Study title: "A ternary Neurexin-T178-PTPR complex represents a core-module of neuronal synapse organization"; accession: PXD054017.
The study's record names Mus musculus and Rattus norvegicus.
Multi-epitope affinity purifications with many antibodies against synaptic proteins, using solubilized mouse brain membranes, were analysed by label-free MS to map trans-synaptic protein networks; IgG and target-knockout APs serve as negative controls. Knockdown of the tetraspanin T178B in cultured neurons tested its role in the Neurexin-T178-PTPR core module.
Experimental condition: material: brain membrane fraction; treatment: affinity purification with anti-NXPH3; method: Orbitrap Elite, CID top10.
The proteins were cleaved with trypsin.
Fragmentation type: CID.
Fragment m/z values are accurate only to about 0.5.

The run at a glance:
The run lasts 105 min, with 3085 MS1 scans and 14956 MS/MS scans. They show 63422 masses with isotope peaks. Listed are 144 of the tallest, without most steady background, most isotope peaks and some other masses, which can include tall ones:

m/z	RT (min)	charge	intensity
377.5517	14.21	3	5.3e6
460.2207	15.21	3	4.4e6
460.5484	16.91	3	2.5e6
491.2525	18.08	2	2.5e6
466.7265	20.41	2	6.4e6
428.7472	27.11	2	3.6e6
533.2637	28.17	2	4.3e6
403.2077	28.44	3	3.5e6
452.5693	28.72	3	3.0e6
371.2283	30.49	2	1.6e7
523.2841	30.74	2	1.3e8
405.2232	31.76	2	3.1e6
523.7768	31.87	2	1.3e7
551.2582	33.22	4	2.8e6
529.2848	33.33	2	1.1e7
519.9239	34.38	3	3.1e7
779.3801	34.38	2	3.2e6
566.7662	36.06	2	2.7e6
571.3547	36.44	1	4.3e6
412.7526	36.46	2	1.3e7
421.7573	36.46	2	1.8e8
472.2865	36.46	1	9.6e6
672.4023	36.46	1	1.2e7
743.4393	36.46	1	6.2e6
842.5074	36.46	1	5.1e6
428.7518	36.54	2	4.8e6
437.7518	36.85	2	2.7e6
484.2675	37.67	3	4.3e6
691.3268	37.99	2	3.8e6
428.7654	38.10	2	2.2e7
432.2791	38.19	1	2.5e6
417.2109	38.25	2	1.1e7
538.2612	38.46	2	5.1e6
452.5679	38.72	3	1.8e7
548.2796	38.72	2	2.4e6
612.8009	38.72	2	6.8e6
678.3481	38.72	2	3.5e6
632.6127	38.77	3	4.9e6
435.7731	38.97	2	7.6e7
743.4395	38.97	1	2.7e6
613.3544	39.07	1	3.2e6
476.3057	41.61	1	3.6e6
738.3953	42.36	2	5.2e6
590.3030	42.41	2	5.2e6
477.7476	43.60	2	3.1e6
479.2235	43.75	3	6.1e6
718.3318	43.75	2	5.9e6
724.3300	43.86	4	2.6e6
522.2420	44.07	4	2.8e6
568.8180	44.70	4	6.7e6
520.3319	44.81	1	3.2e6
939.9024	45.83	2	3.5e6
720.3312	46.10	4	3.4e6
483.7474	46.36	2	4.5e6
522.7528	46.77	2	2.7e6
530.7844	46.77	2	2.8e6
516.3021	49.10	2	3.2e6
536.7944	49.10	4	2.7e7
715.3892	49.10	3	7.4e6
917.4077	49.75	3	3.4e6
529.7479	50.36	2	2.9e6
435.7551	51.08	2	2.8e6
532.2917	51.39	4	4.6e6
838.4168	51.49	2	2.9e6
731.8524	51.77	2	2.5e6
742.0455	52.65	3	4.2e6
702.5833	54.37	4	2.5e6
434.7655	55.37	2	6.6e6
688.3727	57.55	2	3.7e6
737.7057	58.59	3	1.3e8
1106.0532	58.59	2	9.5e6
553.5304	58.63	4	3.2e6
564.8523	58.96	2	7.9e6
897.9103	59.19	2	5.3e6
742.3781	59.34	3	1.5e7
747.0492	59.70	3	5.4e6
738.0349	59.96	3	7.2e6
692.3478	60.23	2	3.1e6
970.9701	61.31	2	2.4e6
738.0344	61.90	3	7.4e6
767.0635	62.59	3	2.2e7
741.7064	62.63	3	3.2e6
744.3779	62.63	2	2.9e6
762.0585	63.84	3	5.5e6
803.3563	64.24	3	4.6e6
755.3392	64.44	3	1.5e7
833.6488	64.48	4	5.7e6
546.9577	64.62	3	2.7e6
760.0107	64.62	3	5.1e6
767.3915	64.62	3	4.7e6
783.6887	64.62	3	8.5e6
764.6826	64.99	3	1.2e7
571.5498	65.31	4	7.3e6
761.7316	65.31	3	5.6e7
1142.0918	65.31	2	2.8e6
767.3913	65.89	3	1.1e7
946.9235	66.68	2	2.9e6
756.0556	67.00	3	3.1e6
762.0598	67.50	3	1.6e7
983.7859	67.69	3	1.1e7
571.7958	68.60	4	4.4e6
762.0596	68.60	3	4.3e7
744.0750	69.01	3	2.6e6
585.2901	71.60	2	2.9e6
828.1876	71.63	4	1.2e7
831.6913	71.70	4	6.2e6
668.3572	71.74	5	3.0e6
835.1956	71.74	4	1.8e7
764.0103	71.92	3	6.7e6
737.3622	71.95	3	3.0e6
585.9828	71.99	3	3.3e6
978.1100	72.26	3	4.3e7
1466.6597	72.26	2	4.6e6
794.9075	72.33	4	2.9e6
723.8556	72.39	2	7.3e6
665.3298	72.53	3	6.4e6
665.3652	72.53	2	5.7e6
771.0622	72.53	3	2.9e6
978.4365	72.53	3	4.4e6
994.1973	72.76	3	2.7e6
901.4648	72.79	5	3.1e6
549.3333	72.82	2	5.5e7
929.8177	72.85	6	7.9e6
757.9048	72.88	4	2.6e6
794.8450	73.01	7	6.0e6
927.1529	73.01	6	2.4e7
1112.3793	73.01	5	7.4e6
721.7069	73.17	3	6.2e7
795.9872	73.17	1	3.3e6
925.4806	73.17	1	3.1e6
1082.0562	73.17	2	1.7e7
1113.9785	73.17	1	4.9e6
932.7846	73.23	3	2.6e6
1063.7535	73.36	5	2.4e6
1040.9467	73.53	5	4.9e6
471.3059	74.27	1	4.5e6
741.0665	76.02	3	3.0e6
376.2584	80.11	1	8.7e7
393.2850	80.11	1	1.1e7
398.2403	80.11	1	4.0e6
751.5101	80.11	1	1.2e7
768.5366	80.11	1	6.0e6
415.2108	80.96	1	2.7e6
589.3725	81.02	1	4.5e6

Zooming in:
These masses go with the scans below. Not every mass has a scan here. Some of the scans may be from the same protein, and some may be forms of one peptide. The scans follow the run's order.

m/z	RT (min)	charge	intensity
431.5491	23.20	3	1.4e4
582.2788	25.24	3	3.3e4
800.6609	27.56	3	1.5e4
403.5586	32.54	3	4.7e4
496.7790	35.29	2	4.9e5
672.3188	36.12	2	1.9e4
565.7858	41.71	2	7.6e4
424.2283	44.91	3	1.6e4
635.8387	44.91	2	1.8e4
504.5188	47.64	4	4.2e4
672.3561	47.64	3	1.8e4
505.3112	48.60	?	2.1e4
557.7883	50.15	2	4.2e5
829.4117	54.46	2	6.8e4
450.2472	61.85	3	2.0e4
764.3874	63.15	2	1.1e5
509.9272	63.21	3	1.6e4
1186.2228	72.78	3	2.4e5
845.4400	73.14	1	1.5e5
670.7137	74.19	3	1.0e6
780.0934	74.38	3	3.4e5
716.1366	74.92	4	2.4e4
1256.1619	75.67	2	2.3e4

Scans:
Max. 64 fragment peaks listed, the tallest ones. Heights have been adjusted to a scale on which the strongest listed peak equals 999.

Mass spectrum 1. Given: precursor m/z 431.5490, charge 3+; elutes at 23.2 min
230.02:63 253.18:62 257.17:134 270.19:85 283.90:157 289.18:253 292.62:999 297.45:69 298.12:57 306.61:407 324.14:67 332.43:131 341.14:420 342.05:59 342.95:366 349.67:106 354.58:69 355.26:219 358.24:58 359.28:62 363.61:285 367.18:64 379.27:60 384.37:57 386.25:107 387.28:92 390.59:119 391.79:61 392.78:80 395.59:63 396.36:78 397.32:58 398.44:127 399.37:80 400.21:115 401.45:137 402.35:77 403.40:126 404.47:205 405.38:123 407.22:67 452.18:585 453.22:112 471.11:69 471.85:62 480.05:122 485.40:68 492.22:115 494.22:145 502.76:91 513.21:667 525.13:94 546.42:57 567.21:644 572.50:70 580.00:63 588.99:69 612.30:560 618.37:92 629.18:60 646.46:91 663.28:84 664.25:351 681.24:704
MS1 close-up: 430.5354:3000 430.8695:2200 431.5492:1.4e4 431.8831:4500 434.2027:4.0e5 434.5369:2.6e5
Leading candidate: LRQDVNDYNR
Confidence: 99%
Lower-ranked matches: none in contention
Ion assignments: 681.24 -> y5; 513.21 -> b4; 567.21 -> y4; 452.18 -> y3; 612.30 -> b5; 341.14 -> y5++; 306.61 -> b5++; 363.61 -> b6++; 289.18 -> y2; 257.17 -> b4++; 390.59 -> y6++; 453.22 -> y3 M+1; 502.76 -> b8++; 270.19 -> b2

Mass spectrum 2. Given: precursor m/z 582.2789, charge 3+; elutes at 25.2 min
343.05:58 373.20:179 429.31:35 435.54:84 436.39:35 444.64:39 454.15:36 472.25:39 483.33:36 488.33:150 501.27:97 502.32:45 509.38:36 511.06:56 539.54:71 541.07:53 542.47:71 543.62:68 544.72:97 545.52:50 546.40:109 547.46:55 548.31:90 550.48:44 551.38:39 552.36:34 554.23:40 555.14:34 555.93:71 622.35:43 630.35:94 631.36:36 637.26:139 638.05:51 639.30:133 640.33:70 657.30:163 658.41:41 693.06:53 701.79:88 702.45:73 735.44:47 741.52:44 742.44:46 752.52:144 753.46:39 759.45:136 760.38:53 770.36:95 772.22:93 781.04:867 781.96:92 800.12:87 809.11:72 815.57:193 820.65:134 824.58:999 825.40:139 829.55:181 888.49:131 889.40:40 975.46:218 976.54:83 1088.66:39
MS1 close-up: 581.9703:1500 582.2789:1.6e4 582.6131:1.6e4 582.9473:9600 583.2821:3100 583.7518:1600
Leading candidate: PSGTEGQLSEEEKPEK
Confidence: 99%
Lower-ranked matches: none in contention
Ion assignments: 824.58 -> y15++; 781.04 -> y14++; 975.46 -> y8; 815.57 -> y15-H2O++; 373.20 -> y3; 657.30 -> b7; 488.33 -> y8++; 752.52 -> y13++; 637.26 -> y11++; 759.45 -> y6; 639.30 -> b7-H2O; 888.49 -> y7; 501.27 -> y4; 544.72 -> y9++; 770.36 -> b8; 630.35 -> y5; 701.79 -> y12++; 800.12 -> b15++; 976.54 -> y8 M+1; 760.38 -> y6 M+1; 735.44 -> b14++; 658.41 -> b7 M+1; 889.40 -> y7 M+1; 1088.66 -> y9; 472.25 -> b5; 454.15 -> b5-H2O; 631.36 -> y5 M+1; 483.33 -> y4-H2O; 429.31 -> b9++

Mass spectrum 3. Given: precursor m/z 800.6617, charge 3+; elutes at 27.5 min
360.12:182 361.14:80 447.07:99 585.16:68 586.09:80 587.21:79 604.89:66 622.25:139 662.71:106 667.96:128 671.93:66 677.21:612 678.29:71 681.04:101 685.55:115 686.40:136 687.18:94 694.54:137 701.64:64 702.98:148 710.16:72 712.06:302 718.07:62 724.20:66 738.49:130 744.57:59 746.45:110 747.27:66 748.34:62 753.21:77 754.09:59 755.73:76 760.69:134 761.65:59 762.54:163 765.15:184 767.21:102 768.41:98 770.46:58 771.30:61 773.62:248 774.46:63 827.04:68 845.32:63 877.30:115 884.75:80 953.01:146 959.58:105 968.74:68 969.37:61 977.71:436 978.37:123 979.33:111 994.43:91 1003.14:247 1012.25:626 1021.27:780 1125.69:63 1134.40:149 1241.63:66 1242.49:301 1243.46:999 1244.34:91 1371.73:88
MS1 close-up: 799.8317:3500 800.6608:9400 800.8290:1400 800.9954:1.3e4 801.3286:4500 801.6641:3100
Leading candidate: HQPGQESTQQSDVTEDGESPED
Confidence: 90%
Lower-ranked matches: none in contention
Ion assignments: 1021.27 -> b19++; 1012.25 -> b19-H2O++; 677.21 -> b6; 977.71 -> b18++; 712.06 -> b13++; 360.12 -> y3; 762.54 -> b14++; 1134.40 -> b21++; 702.98 -> b13-H2O++; 978.37 -> y9; 877.30 -> y8; 746.45 -> b7-H2O; 662.71 -> b12++; 447.07 -> y4; 678.29 -> b6 M+1; 827.04 -> b15++; 604.89 -> b11++

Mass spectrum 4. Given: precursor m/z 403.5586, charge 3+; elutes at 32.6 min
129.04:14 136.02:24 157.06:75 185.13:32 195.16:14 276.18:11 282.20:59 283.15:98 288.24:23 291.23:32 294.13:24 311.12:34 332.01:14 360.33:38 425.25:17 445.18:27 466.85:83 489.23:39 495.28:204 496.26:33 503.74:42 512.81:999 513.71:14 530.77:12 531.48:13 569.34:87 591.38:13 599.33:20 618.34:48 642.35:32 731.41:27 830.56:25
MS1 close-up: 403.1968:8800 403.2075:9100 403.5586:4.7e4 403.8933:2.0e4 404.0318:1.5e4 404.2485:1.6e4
Leading candidate: AIGHVIEEGGVK
Confidence: 99%
Lower-ranked matches: none in contention
Ion assignments: 512.81 -> y10++; 569.34 -> y11++; 157.06 -> a2; 618.34 -> y6; 503.74 -> y10-H2O++; 489.23 -> y5; 360.33 -> y4; 185.13 -> b2; 731.41 -> y7; 830.56 -> y8; 591.38 -> b6

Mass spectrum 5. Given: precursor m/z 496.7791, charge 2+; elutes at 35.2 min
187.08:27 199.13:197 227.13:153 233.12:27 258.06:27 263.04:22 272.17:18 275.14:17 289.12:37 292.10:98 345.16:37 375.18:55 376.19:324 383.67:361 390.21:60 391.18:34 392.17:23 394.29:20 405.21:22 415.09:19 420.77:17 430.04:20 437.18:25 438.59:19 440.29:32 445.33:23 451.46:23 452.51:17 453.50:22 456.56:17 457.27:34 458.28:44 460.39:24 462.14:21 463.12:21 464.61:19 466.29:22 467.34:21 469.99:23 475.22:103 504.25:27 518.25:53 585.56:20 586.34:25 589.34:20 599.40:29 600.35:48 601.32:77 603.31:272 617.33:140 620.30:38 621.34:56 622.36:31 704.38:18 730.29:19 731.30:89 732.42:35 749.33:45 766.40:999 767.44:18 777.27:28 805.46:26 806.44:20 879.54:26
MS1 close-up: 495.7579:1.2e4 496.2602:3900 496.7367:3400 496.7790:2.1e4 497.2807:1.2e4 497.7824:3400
Leading candidate: FLEKVSNR
Confidence: 98%
Lower-ranked matches: none in contention
Ion assignments: 376.19 -> y3; 603.31 -> y5; 617.33 -> b5; 475.22 -> y4; 390.21 -> b3; 518.25 -> b4; 600.35 -> b5-NH3; 458.28 -> y4-NH3; 289.12 -> y2; 457.27 -> y4-H2O; 599.40 -> b5-H2O; 233.12 -> a2; 586.34 -> y5-NH3; 589.34 -> a5; 704.38 -> b6

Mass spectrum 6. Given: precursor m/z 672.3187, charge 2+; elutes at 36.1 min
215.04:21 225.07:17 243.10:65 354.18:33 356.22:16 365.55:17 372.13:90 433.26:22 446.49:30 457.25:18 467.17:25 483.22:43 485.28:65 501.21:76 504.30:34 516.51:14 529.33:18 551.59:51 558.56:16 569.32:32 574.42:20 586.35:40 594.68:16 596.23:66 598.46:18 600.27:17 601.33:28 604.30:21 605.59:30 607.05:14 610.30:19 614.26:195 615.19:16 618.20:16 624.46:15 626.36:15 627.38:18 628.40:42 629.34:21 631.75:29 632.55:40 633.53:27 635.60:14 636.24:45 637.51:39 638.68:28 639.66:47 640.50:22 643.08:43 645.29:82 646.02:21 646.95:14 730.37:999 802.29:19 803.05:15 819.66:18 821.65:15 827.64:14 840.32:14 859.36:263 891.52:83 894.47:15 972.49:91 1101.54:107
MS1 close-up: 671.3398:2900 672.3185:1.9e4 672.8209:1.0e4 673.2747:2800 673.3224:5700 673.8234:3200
Leading candidate: IEELEPEAEER
Confidence: 99%
Lower-ranked matches: none in contention
Ion assignments: 730.37 -> y6; 859.36 -> y7; 614.26 -> b5; 1101.54 -> y9; 972.49 -> y8; 372.13 -> b3; 596.23 -> b5-H2O; 485.28 -> b4; 243.10 -> b2; 586.35 -> a5; 504.30 -> y4; 354.18 -> b3-H2O; 467.17 -> b4-H2O; 433.26 -> y3; 615.19 -> b5 M+1

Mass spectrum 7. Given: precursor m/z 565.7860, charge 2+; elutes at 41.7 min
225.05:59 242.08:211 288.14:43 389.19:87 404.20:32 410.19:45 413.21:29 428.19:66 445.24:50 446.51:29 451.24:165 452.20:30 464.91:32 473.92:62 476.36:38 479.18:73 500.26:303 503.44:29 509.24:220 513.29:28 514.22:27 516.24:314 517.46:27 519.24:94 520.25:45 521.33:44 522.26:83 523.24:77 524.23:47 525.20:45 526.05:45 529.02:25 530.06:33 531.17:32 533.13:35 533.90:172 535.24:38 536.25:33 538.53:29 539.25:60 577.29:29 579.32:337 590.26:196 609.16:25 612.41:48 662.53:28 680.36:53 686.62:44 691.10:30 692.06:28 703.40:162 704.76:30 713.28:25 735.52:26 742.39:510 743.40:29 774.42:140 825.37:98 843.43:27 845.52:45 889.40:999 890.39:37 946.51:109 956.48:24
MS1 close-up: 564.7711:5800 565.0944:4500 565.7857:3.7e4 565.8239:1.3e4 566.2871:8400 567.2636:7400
Leading candidate: IQM(+15.99)YGAYLR
Confidence: 99%
Lower-ranked matches: none in contention
Ion assignments: 889.40 -> y7; 742.39 -> y6; 579.32 -> y5; 509.24 -> y8++; 242.08 -> b2; 451.24 -> y3; 825.37 -> b7-H2O; 389.19 -> b3; 522.26 -> y4; 225.05 -> b2-NH3; 680.36 -> b6; 445.24 -> y7++; 288.14 -> y2; 535.24 -> b4-NH3; 890.39 -> y7 M+1; 452.20 -> y3 M+1; 743.40 -> y6 M+1; 843.43 -> b7; 609.16 -> b5; 956.48 -> b8

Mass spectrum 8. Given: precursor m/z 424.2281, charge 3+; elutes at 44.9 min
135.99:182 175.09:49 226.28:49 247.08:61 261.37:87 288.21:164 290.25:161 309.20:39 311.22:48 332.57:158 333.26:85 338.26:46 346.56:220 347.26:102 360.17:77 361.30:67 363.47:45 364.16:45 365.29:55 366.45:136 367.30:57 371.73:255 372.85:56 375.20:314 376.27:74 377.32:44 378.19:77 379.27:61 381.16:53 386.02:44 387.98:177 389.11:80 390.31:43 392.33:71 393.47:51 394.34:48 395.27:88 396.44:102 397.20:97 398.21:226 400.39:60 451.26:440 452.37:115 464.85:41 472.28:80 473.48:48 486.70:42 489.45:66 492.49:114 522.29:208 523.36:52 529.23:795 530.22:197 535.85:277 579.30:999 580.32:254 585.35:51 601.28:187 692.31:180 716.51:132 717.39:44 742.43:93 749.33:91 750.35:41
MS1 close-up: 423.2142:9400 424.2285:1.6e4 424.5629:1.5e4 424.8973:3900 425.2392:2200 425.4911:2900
Relative to scan 7, this peptide measures about 140.11 Da heavier. Recurring here: that scan's y2, y3, y4, y5 and y6. Moved by the same mass: that scan's b3 to 529.23 (b4 here), b5 to 749.33 (b6 here).
Leading candidate: RIQMYGAYLR
Confidence: 99%
Lower-ranked matches: none in contention
Ion assignments: 579.30 -> y5; 529.23 -> b4; 451.26 -> y3; 375.20 -> b6++; 371.73 -> y6++; 580.32 -> y5 M+1; 398.21 -> b3; 346.56 -> b5++; 522.29 -> y4; 530.22 -> b4 M+1; 135.99 -> imm Y; 692.31 -> b5; 288.21 -> y2; 290.25 -> y5++; 452.37 -> y3 M+1; 492.49 -> b8++; 742.43 -> y6; 749.33 -> b6; 381.16 -> b3-NH3; 523.36 -> y4 M+1; 175.09 -> y1; 750.35 -> b6 M+1

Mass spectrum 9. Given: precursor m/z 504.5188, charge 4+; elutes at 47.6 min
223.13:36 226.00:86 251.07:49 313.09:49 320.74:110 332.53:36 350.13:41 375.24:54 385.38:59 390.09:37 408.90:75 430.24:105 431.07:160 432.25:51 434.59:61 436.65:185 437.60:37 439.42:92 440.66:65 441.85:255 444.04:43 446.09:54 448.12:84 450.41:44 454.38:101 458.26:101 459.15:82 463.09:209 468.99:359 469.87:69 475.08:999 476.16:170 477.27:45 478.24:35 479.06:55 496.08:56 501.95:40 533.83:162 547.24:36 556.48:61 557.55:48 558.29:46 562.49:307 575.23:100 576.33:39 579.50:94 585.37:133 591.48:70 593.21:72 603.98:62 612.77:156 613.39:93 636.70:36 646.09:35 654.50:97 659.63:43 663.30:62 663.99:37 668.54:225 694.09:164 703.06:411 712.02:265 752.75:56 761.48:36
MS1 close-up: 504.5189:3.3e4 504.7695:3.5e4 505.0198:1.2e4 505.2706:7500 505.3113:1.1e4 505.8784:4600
Leading candidate: ENSYVPTTGAIIEIHSKR
Confidence: 99%
Lower-ranked matches: none in contention
Ion assignments: 475.08 -> b9++ or y13+++; 703.06 -> y13-H2O++; 562.49 -> y10++; 712.02 -> y13++; 441.85 -> y7++; 533.83 -> y9++; 612.77 -> y11++; 320.74 -> y5++; 575.23 -> b5-H2O; 654.50 -> y12-H2O++; 226.00 -> b2-H2O; 593.21 -> b5; 761.48 -> y14++

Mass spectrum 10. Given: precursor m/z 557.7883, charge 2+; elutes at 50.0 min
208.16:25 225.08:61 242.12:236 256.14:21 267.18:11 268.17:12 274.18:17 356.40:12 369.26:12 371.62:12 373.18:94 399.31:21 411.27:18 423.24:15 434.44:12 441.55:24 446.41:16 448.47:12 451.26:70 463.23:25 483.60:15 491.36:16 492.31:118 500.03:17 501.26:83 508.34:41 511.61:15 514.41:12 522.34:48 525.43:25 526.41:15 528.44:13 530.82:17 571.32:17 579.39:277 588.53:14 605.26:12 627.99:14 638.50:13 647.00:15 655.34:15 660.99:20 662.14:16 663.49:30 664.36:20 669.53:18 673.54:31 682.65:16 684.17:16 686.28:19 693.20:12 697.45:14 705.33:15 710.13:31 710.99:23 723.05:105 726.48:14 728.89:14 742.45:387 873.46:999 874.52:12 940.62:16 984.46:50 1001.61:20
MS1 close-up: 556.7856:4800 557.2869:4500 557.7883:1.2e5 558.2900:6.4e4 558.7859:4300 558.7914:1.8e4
Compared with scan 7, this peptide measures about 16.00 Da lighter. Shared peaks include that scan's b2, y3, y4, y5 and y6. Shifted by that mass, divided by the ion's charge: scan 7's b3 to 373.18, b6 to 664.36, y7 to 873.46, y8++ to 501.26.
Leading candidate: IQMYGAYLR
Confidence: 99%
Lower-ranked matches: none in contention
Ion assignments: 873.46 -> y7; 742.45 -> y6; 579.39 -> y5; 242.12 -> b2; 373.18 -> b3; 501.26 -> y8++; 451.26 -> y3; 225.08 -> b2-NH3; 984.46 -> y8-NH3; 522.34 -> y4; 508.34 -> a4; 664.36 -> b6; 874.52 -> y7 M+1

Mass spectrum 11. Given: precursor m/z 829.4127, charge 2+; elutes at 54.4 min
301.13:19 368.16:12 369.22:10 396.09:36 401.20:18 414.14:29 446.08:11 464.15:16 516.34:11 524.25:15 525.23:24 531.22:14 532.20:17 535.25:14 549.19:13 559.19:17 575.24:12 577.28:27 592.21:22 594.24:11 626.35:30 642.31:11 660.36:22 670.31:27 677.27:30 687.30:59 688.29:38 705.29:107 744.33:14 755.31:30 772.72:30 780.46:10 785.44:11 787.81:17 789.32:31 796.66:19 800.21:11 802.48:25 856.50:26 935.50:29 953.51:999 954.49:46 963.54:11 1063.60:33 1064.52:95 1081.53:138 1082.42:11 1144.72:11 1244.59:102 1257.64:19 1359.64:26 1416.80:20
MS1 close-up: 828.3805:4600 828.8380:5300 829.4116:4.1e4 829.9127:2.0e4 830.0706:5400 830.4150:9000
Leading candidate: IGAGDYQPTE(-18.01)QDILR
Confidence: 55%
Lower-ranked matches: IGAGDYQPTEQD(-18.01)ILR (25%); IGAGDYQPT(-18.01)EQDILR (10%)
Ion assignments for the leading candidate: 953.51 -> y8; 1081.53 -> y9; 705.29 -> b7; 1244.59 -> y10; 1064.52 -> y9-NH3; 687.30 -> b7-H2O; 954.49 -> y8 M+1; 396.09 -> b5-H2O; 1063.60 -> y9-H2O; 677.27 -> a7; 626.35 -> y5-H2O; 755.31 -> y6; 772.72 -> y14++; 414.14 -> b5; 935.50 -> y8-H2O; 577.28 -> b6; 856.50 -> y7; 1359.64 -> y11; 802.48 -> b8; 1082.42 -> y9 M+1; 516.34 -> y4

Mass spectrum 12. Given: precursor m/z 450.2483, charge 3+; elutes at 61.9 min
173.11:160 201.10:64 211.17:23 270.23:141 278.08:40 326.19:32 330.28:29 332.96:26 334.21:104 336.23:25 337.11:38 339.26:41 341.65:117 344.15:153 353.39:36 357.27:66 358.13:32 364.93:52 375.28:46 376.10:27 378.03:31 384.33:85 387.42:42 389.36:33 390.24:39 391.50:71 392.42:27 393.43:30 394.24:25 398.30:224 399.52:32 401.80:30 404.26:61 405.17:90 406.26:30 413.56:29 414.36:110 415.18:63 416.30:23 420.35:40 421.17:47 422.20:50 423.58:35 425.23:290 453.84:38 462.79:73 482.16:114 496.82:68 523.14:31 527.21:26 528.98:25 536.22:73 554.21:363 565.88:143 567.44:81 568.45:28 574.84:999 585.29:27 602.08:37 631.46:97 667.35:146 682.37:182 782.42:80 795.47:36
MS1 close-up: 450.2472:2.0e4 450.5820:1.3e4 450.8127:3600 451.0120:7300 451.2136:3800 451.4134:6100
Leading candidate: SLRPLDLEFMK
Confidence: 98%
Lower-ranked matches: none in contention
Ion assignments: 574.84 -> y9++; 554.21 -> y4; 425.23 -> y3; 398.30 -> b7++; 682.37 -> b6; 173.11 -> a2; 667.35 -> y5; 565.88 -> y9-H2O++; 341.65 -> b6++; 334.21 -> y5++; 631.46 -> y10++; 567.44 -> b5; 782.42 -> y6; 462.79 -> b8++; 496.82 -> y8++; 357.27 -> b3; 201.10 -> b2; 339.26 -> b3-H2O; 278.08 -> y2; 795.47 -> b7; 568.45 -> b5 M+1

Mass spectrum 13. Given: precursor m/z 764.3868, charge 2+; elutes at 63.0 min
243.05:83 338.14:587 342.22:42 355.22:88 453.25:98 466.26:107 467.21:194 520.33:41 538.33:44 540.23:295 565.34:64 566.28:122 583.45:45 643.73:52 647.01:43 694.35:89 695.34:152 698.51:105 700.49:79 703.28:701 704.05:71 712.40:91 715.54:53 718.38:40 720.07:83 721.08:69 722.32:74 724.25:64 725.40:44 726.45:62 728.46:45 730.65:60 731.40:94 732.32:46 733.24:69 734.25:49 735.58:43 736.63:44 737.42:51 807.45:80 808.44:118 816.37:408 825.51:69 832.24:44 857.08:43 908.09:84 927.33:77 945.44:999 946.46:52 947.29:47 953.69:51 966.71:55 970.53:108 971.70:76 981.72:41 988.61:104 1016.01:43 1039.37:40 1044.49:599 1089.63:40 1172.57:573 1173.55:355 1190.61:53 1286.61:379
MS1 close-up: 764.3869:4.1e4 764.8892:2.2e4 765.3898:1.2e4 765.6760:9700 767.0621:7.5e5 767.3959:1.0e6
Leading candidate: QLLEVELYSDYR
Confidence: 99%
Lower-ranked matches: none in contention
Ion assignments: 945.44 -> y7; 703.28 -> y5; 1044.49 -> y8; 338.14 -> y2; 1172.57 -> b10-H2O; 816.37 -> y6; 1286.61 -> y10; 1173.55 -> y9; 540.23 -> y4; 467.21 -> b4-NH3; 695.34 -> b6-NH3; 566.28 -> b5-NH3; 808.44 -> b7-NH3; 970.53 -> b8-H2O; 466.26 -> b4-H2O; 988.61 -> b8; 453.25 -> y3; 712.40 -> b6; 694.35 -> b6-H2O; 355.22 -> b3; 807.45 -> b7-H2O; 700.49 -> y11++; 927.33 -> y7-H2O; 971.70 -> b8-H2O M+1; 825.51 -> b7; 565.34 -> b5-H2O; 1190.61 -> b10; 946.46 -> y7 M+1; 583.45 -> b5

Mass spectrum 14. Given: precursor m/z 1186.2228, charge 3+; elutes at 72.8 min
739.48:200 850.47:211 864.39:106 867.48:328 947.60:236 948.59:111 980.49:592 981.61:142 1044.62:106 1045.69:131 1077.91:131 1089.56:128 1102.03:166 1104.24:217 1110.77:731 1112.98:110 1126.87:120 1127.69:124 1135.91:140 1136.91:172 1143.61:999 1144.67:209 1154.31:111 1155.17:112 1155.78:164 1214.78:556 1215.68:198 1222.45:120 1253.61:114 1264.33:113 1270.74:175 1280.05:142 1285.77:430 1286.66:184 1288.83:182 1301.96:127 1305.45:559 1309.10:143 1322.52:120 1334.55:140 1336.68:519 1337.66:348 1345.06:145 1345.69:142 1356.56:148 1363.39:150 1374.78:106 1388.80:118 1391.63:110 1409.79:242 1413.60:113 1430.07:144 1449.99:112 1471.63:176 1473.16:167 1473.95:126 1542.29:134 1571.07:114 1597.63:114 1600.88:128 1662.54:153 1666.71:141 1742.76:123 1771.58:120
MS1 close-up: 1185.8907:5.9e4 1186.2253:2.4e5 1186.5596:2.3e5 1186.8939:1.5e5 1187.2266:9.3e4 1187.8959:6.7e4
Leading candidate: KSPLTIC(+57.02)FPEYPGSN(+0.98)TYEDAAAYIQTQFESK
Confidence: 60%
Lower-ranked matches: KSPLTIC(+57.02)FPEYPGSNTYEDAAAYIQTQFESK with an M+1 precursor (20%)
Ion assignments for the leading candidate: 1143.61 -> y9; 1110.77 -> y20++; 980.49 -> y8; 1305.45 -> y23++; 1214.78 -> y10; 1336.68 -> b11; 1285.77 -> y11; 1337.66 -> b11 M+1; 867.48 -> y7; 1409.79 -> b25++; 947.60 -> b8; 850.47 -> y7-NH3; 1144.67 -> y9 M+1; 739.48 -> y6; 1215.68 -> y10 M+1; 1286.66 -> y11 M+1; 1471.63 -> y13; 1136.91 -> b20++; 1662.54 -> b29++ or y29-H2O++; 1356.56 -> y12; 1345.69 -> b24++; 981.61 -> y8 M+1; 1600.88 -> y14; 1127.69 -> b20-H2O++; 948.59 -> b8 M+1; 1044.62 -> b9

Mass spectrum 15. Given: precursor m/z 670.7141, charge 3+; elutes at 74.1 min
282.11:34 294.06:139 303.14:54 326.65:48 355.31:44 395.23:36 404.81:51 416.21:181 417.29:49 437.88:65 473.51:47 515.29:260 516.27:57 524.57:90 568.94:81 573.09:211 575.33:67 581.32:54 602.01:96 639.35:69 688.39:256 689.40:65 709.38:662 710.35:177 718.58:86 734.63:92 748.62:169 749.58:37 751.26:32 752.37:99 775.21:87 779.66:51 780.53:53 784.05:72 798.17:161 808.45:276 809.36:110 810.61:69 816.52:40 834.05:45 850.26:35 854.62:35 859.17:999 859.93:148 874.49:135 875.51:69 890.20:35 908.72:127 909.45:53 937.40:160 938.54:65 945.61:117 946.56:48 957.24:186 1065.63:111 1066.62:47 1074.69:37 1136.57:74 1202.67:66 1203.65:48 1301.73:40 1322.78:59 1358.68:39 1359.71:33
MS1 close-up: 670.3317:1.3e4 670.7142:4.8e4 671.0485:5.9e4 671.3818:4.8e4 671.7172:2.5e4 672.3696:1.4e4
Leading candidate: PPVPALLWAQEVGHVLAGR
Confidence: 99%
Lower-ranked matches: none in contention
Ion assignments: 859.17 -> y16++; 709.38 -> y7; 808.45 -> y8; 515.29 -> y5; 688.39 -> b7; 573.09 -> y16+++; 957.24 -> y18++; 416.21 -> y4; 710.35 -> y7 M+1; 748.62 -> b14++; 798.17 -> b15++; 937.40 -> y9; 294.06 -> b3; 874.49 -> b8; 908.72 -> y17++; 945.61 -> b9; 1065.63 -> y10; 809.36 -> y8 M+1; 602.01 -> b11++; 775.21 -> y14++; 718.58 -> y13++; 568.94 -> y11++; 1136.57 -> y11; 810.61 -> y15++; 875.51 -> b8 M+1; 575.33 -> b6; 1202.67 -> b11; 689.40 -> b7 M+1; 938.54 -> y9 M+1; 1322.78 -> y12; 516.27 -> y5 M+1; 303.14 -> y3; 909.45 -> b18-H2O++; 404.81 -> y8++; 417.29 -> y4 M+1; 326.65 -> y6++; 1203.65 -> b11 M+1; 946.56 -> b9 M+1; 1066.62 -> y10 M+1; 355.31 -> y7++; 1301.73 -> b12; 1358.68 -> b13; 890.20 -> b17++; 854.62 -> b16++; 1359.71 -> b13 M+1

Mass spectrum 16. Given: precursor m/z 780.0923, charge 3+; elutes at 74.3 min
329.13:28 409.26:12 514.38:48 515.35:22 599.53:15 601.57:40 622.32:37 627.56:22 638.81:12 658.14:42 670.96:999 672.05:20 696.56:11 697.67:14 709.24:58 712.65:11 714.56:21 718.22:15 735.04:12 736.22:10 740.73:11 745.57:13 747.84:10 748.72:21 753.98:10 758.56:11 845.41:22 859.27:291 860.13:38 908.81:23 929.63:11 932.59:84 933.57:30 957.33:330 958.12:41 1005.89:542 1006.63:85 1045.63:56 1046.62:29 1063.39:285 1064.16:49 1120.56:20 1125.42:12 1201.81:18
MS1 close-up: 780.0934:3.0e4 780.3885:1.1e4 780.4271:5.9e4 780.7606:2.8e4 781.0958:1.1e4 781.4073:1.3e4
Against scan 15, the neutral mass is about 328.13 Da heavier. The peaks in common include that scan's y16++, y17++ and y18++. Shifted by that mass: scan 15's b3 to 622.32 (b6 here).
Leading candidate: VNDPPVPALLWAQEVGHVLAGR
Confidence: 90%
Lower-ranked matches: none in contention
Ion assignments: 670.96 -> y19+++; 1005.89 -> y19++; 957.33 -> y18++; 859.27 -> y16++; 1063.39 -> y20++; 622.32 -> b6; 329.13 -> b3; 908.81 -> y17++

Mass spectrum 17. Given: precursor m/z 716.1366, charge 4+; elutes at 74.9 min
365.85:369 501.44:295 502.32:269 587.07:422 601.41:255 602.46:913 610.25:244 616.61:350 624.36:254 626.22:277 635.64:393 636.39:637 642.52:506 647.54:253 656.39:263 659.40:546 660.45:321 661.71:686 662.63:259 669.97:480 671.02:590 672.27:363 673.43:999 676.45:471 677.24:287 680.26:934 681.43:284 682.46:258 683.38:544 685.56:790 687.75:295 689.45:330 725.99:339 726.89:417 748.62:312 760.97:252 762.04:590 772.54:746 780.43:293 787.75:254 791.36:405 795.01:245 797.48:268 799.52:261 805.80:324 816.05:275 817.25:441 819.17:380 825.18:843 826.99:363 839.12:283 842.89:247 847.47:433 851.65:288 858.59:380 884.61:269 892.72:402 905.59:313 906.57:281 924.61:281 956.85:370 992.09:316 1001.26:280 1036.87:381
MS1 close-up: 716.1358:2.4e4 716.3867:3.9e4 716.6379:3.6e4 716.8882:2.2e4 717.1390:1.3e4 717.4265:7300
Leading candidate: SGDAPITVQQLGTAYVSATTGAVATALGLK
Confidence: 90%
Lower-ranked matches: none in contention
Ion assignments: 673.43 -> y7; 602.46 -> y6; 772.54 -> y8; 762.04 -> y16++; 501.44 -> y5; 839.12 -> y18-H2O++; 1001.26 -> b21-H2O++; 797.48 -> y17++; 656.39 -> y7-NH3; 624.36 -> b7-H2O

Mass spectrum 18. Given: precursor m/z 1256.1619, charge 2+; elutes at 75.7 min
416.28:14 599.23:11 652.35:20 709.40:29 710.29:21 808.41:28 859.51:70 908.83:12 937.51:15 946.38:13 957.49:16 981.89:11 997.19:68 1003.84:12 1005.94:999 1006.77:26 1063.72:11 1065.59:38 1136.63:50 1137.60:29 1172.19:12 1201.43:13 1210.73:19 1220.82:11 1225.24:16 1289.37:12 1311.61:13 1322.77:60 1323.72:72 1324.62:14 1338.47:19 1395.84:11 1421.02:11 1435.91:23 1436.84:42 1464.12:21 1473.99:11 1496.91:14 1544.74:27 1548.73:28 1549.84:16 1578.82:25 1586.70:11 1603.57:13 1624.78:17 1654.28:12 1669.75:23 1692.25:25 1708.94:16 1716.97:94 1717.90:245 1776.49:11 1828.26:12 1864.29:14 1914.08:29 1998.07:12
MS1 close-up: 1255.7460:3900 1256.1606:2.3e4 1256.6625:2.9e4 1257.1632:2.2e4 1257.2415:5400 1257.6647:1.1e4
Relative to scan 15, the neutral mass is about 501.19 Da heavier. Shared peaks include scan 15's y4, y7, y8, y9, y10, y11 and y12.
Leading candidate: (+42.01)-MVNDPPVPALLWAQEVGHVLAGR
Confidence: 99%
Lower-ranked matches: none in contention
Ion assignments: 1005.94 -> y19++; 1716.97 -> y16; 1322.77 -> y12; 1136.63 -> y11; 1065.59 -> y10; 709.40 -> y7; 1137.60 -> y11 M+1; 808.41 -> y8; 1548.73 -> y14; 1435.91 -> y13; 652.35 -> y6; 1549.84 -> y14 M+1; 937.51 -> y9; 416.28 -> y4

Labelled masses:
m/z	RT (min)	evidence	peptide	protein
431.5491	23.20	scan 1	LRQDVNDYNR	Rnf170
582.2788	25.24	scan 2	PSGTEGQLSEEEKPEK	Bscl2
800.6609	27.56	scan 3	HQPGQESTQQSDVTEDGESPED	Bscl2
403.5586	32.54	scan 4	AIGHVIEEGGVK	Septin3
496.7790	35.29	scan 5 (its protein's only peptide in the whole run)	FLEKVSNR	Spata16 (rests on one peptide)
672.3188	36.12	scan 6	IEELEPEAEER	Rhbdl3
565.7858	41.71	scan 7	IQM(+15.99)YGAYLR	Bscl2
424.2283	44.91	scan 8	RIQMYGAYLR	Bscl2
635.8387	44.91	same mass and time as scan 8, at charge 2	RIQMYGAYLR	Bscl2
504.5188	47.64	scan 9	ENSYVPTTGAIIEIHSKR	Bscl2
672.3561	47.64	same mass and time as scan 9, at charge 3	ENSYVPTTGAIIEIHSKR	Bscl2
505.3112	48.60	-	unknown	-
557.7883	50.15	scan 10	IQMYGAYLR	Bscl2
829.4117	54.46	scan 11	IGAGDYQPTE(-18.01)QDILR (site uncertain)	Gnao1
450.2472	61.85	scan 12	SLRPLDLEFMK	Septin3 (or a close relative)
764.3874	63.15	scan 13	QLLEVELYSDYR	Bscl2
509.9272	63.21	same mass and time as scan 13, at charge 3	QLLEVELYSDYR	Bscl2
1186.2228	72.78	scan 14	KSPLTIC(+57.02)FPEYPGSN(+0.98)TYEDAAAYIQTQFESK (uncertain)	Gnao1, if the peptide is right
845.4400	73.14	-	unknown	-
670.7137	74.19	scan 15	PPVPALLWAQEVGHVLAGR	Bscl2
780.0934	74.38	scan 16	VNDPPVPALLWAQEVGHVLAGR	Bscl2
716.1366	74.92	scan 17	SGDAPITVQQLGTAYVSATTGAVATALGLK	Sfxn3
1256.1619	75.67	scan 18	(+42.01)-MVNDPPVPALLWAQEVGHVLAGR	Bscl2

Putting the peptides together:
- Scans 2, 3, 7, 8, 9, 10, 13, 15, 16 and 18: 9 peptides of Seipin (Bscl2, Q9Z2E9). These scans cover residues 1-23, 177-215 and 291-328 of its 383 residues.
- Scans 4 and 12: 2 peptides of Neuronal-specific septin-3 (Septin3, Q9Z1S5). These scans cover residues 107-118 and 184-194 of its 350 residues. 1 of the peptides could also come from a close relative.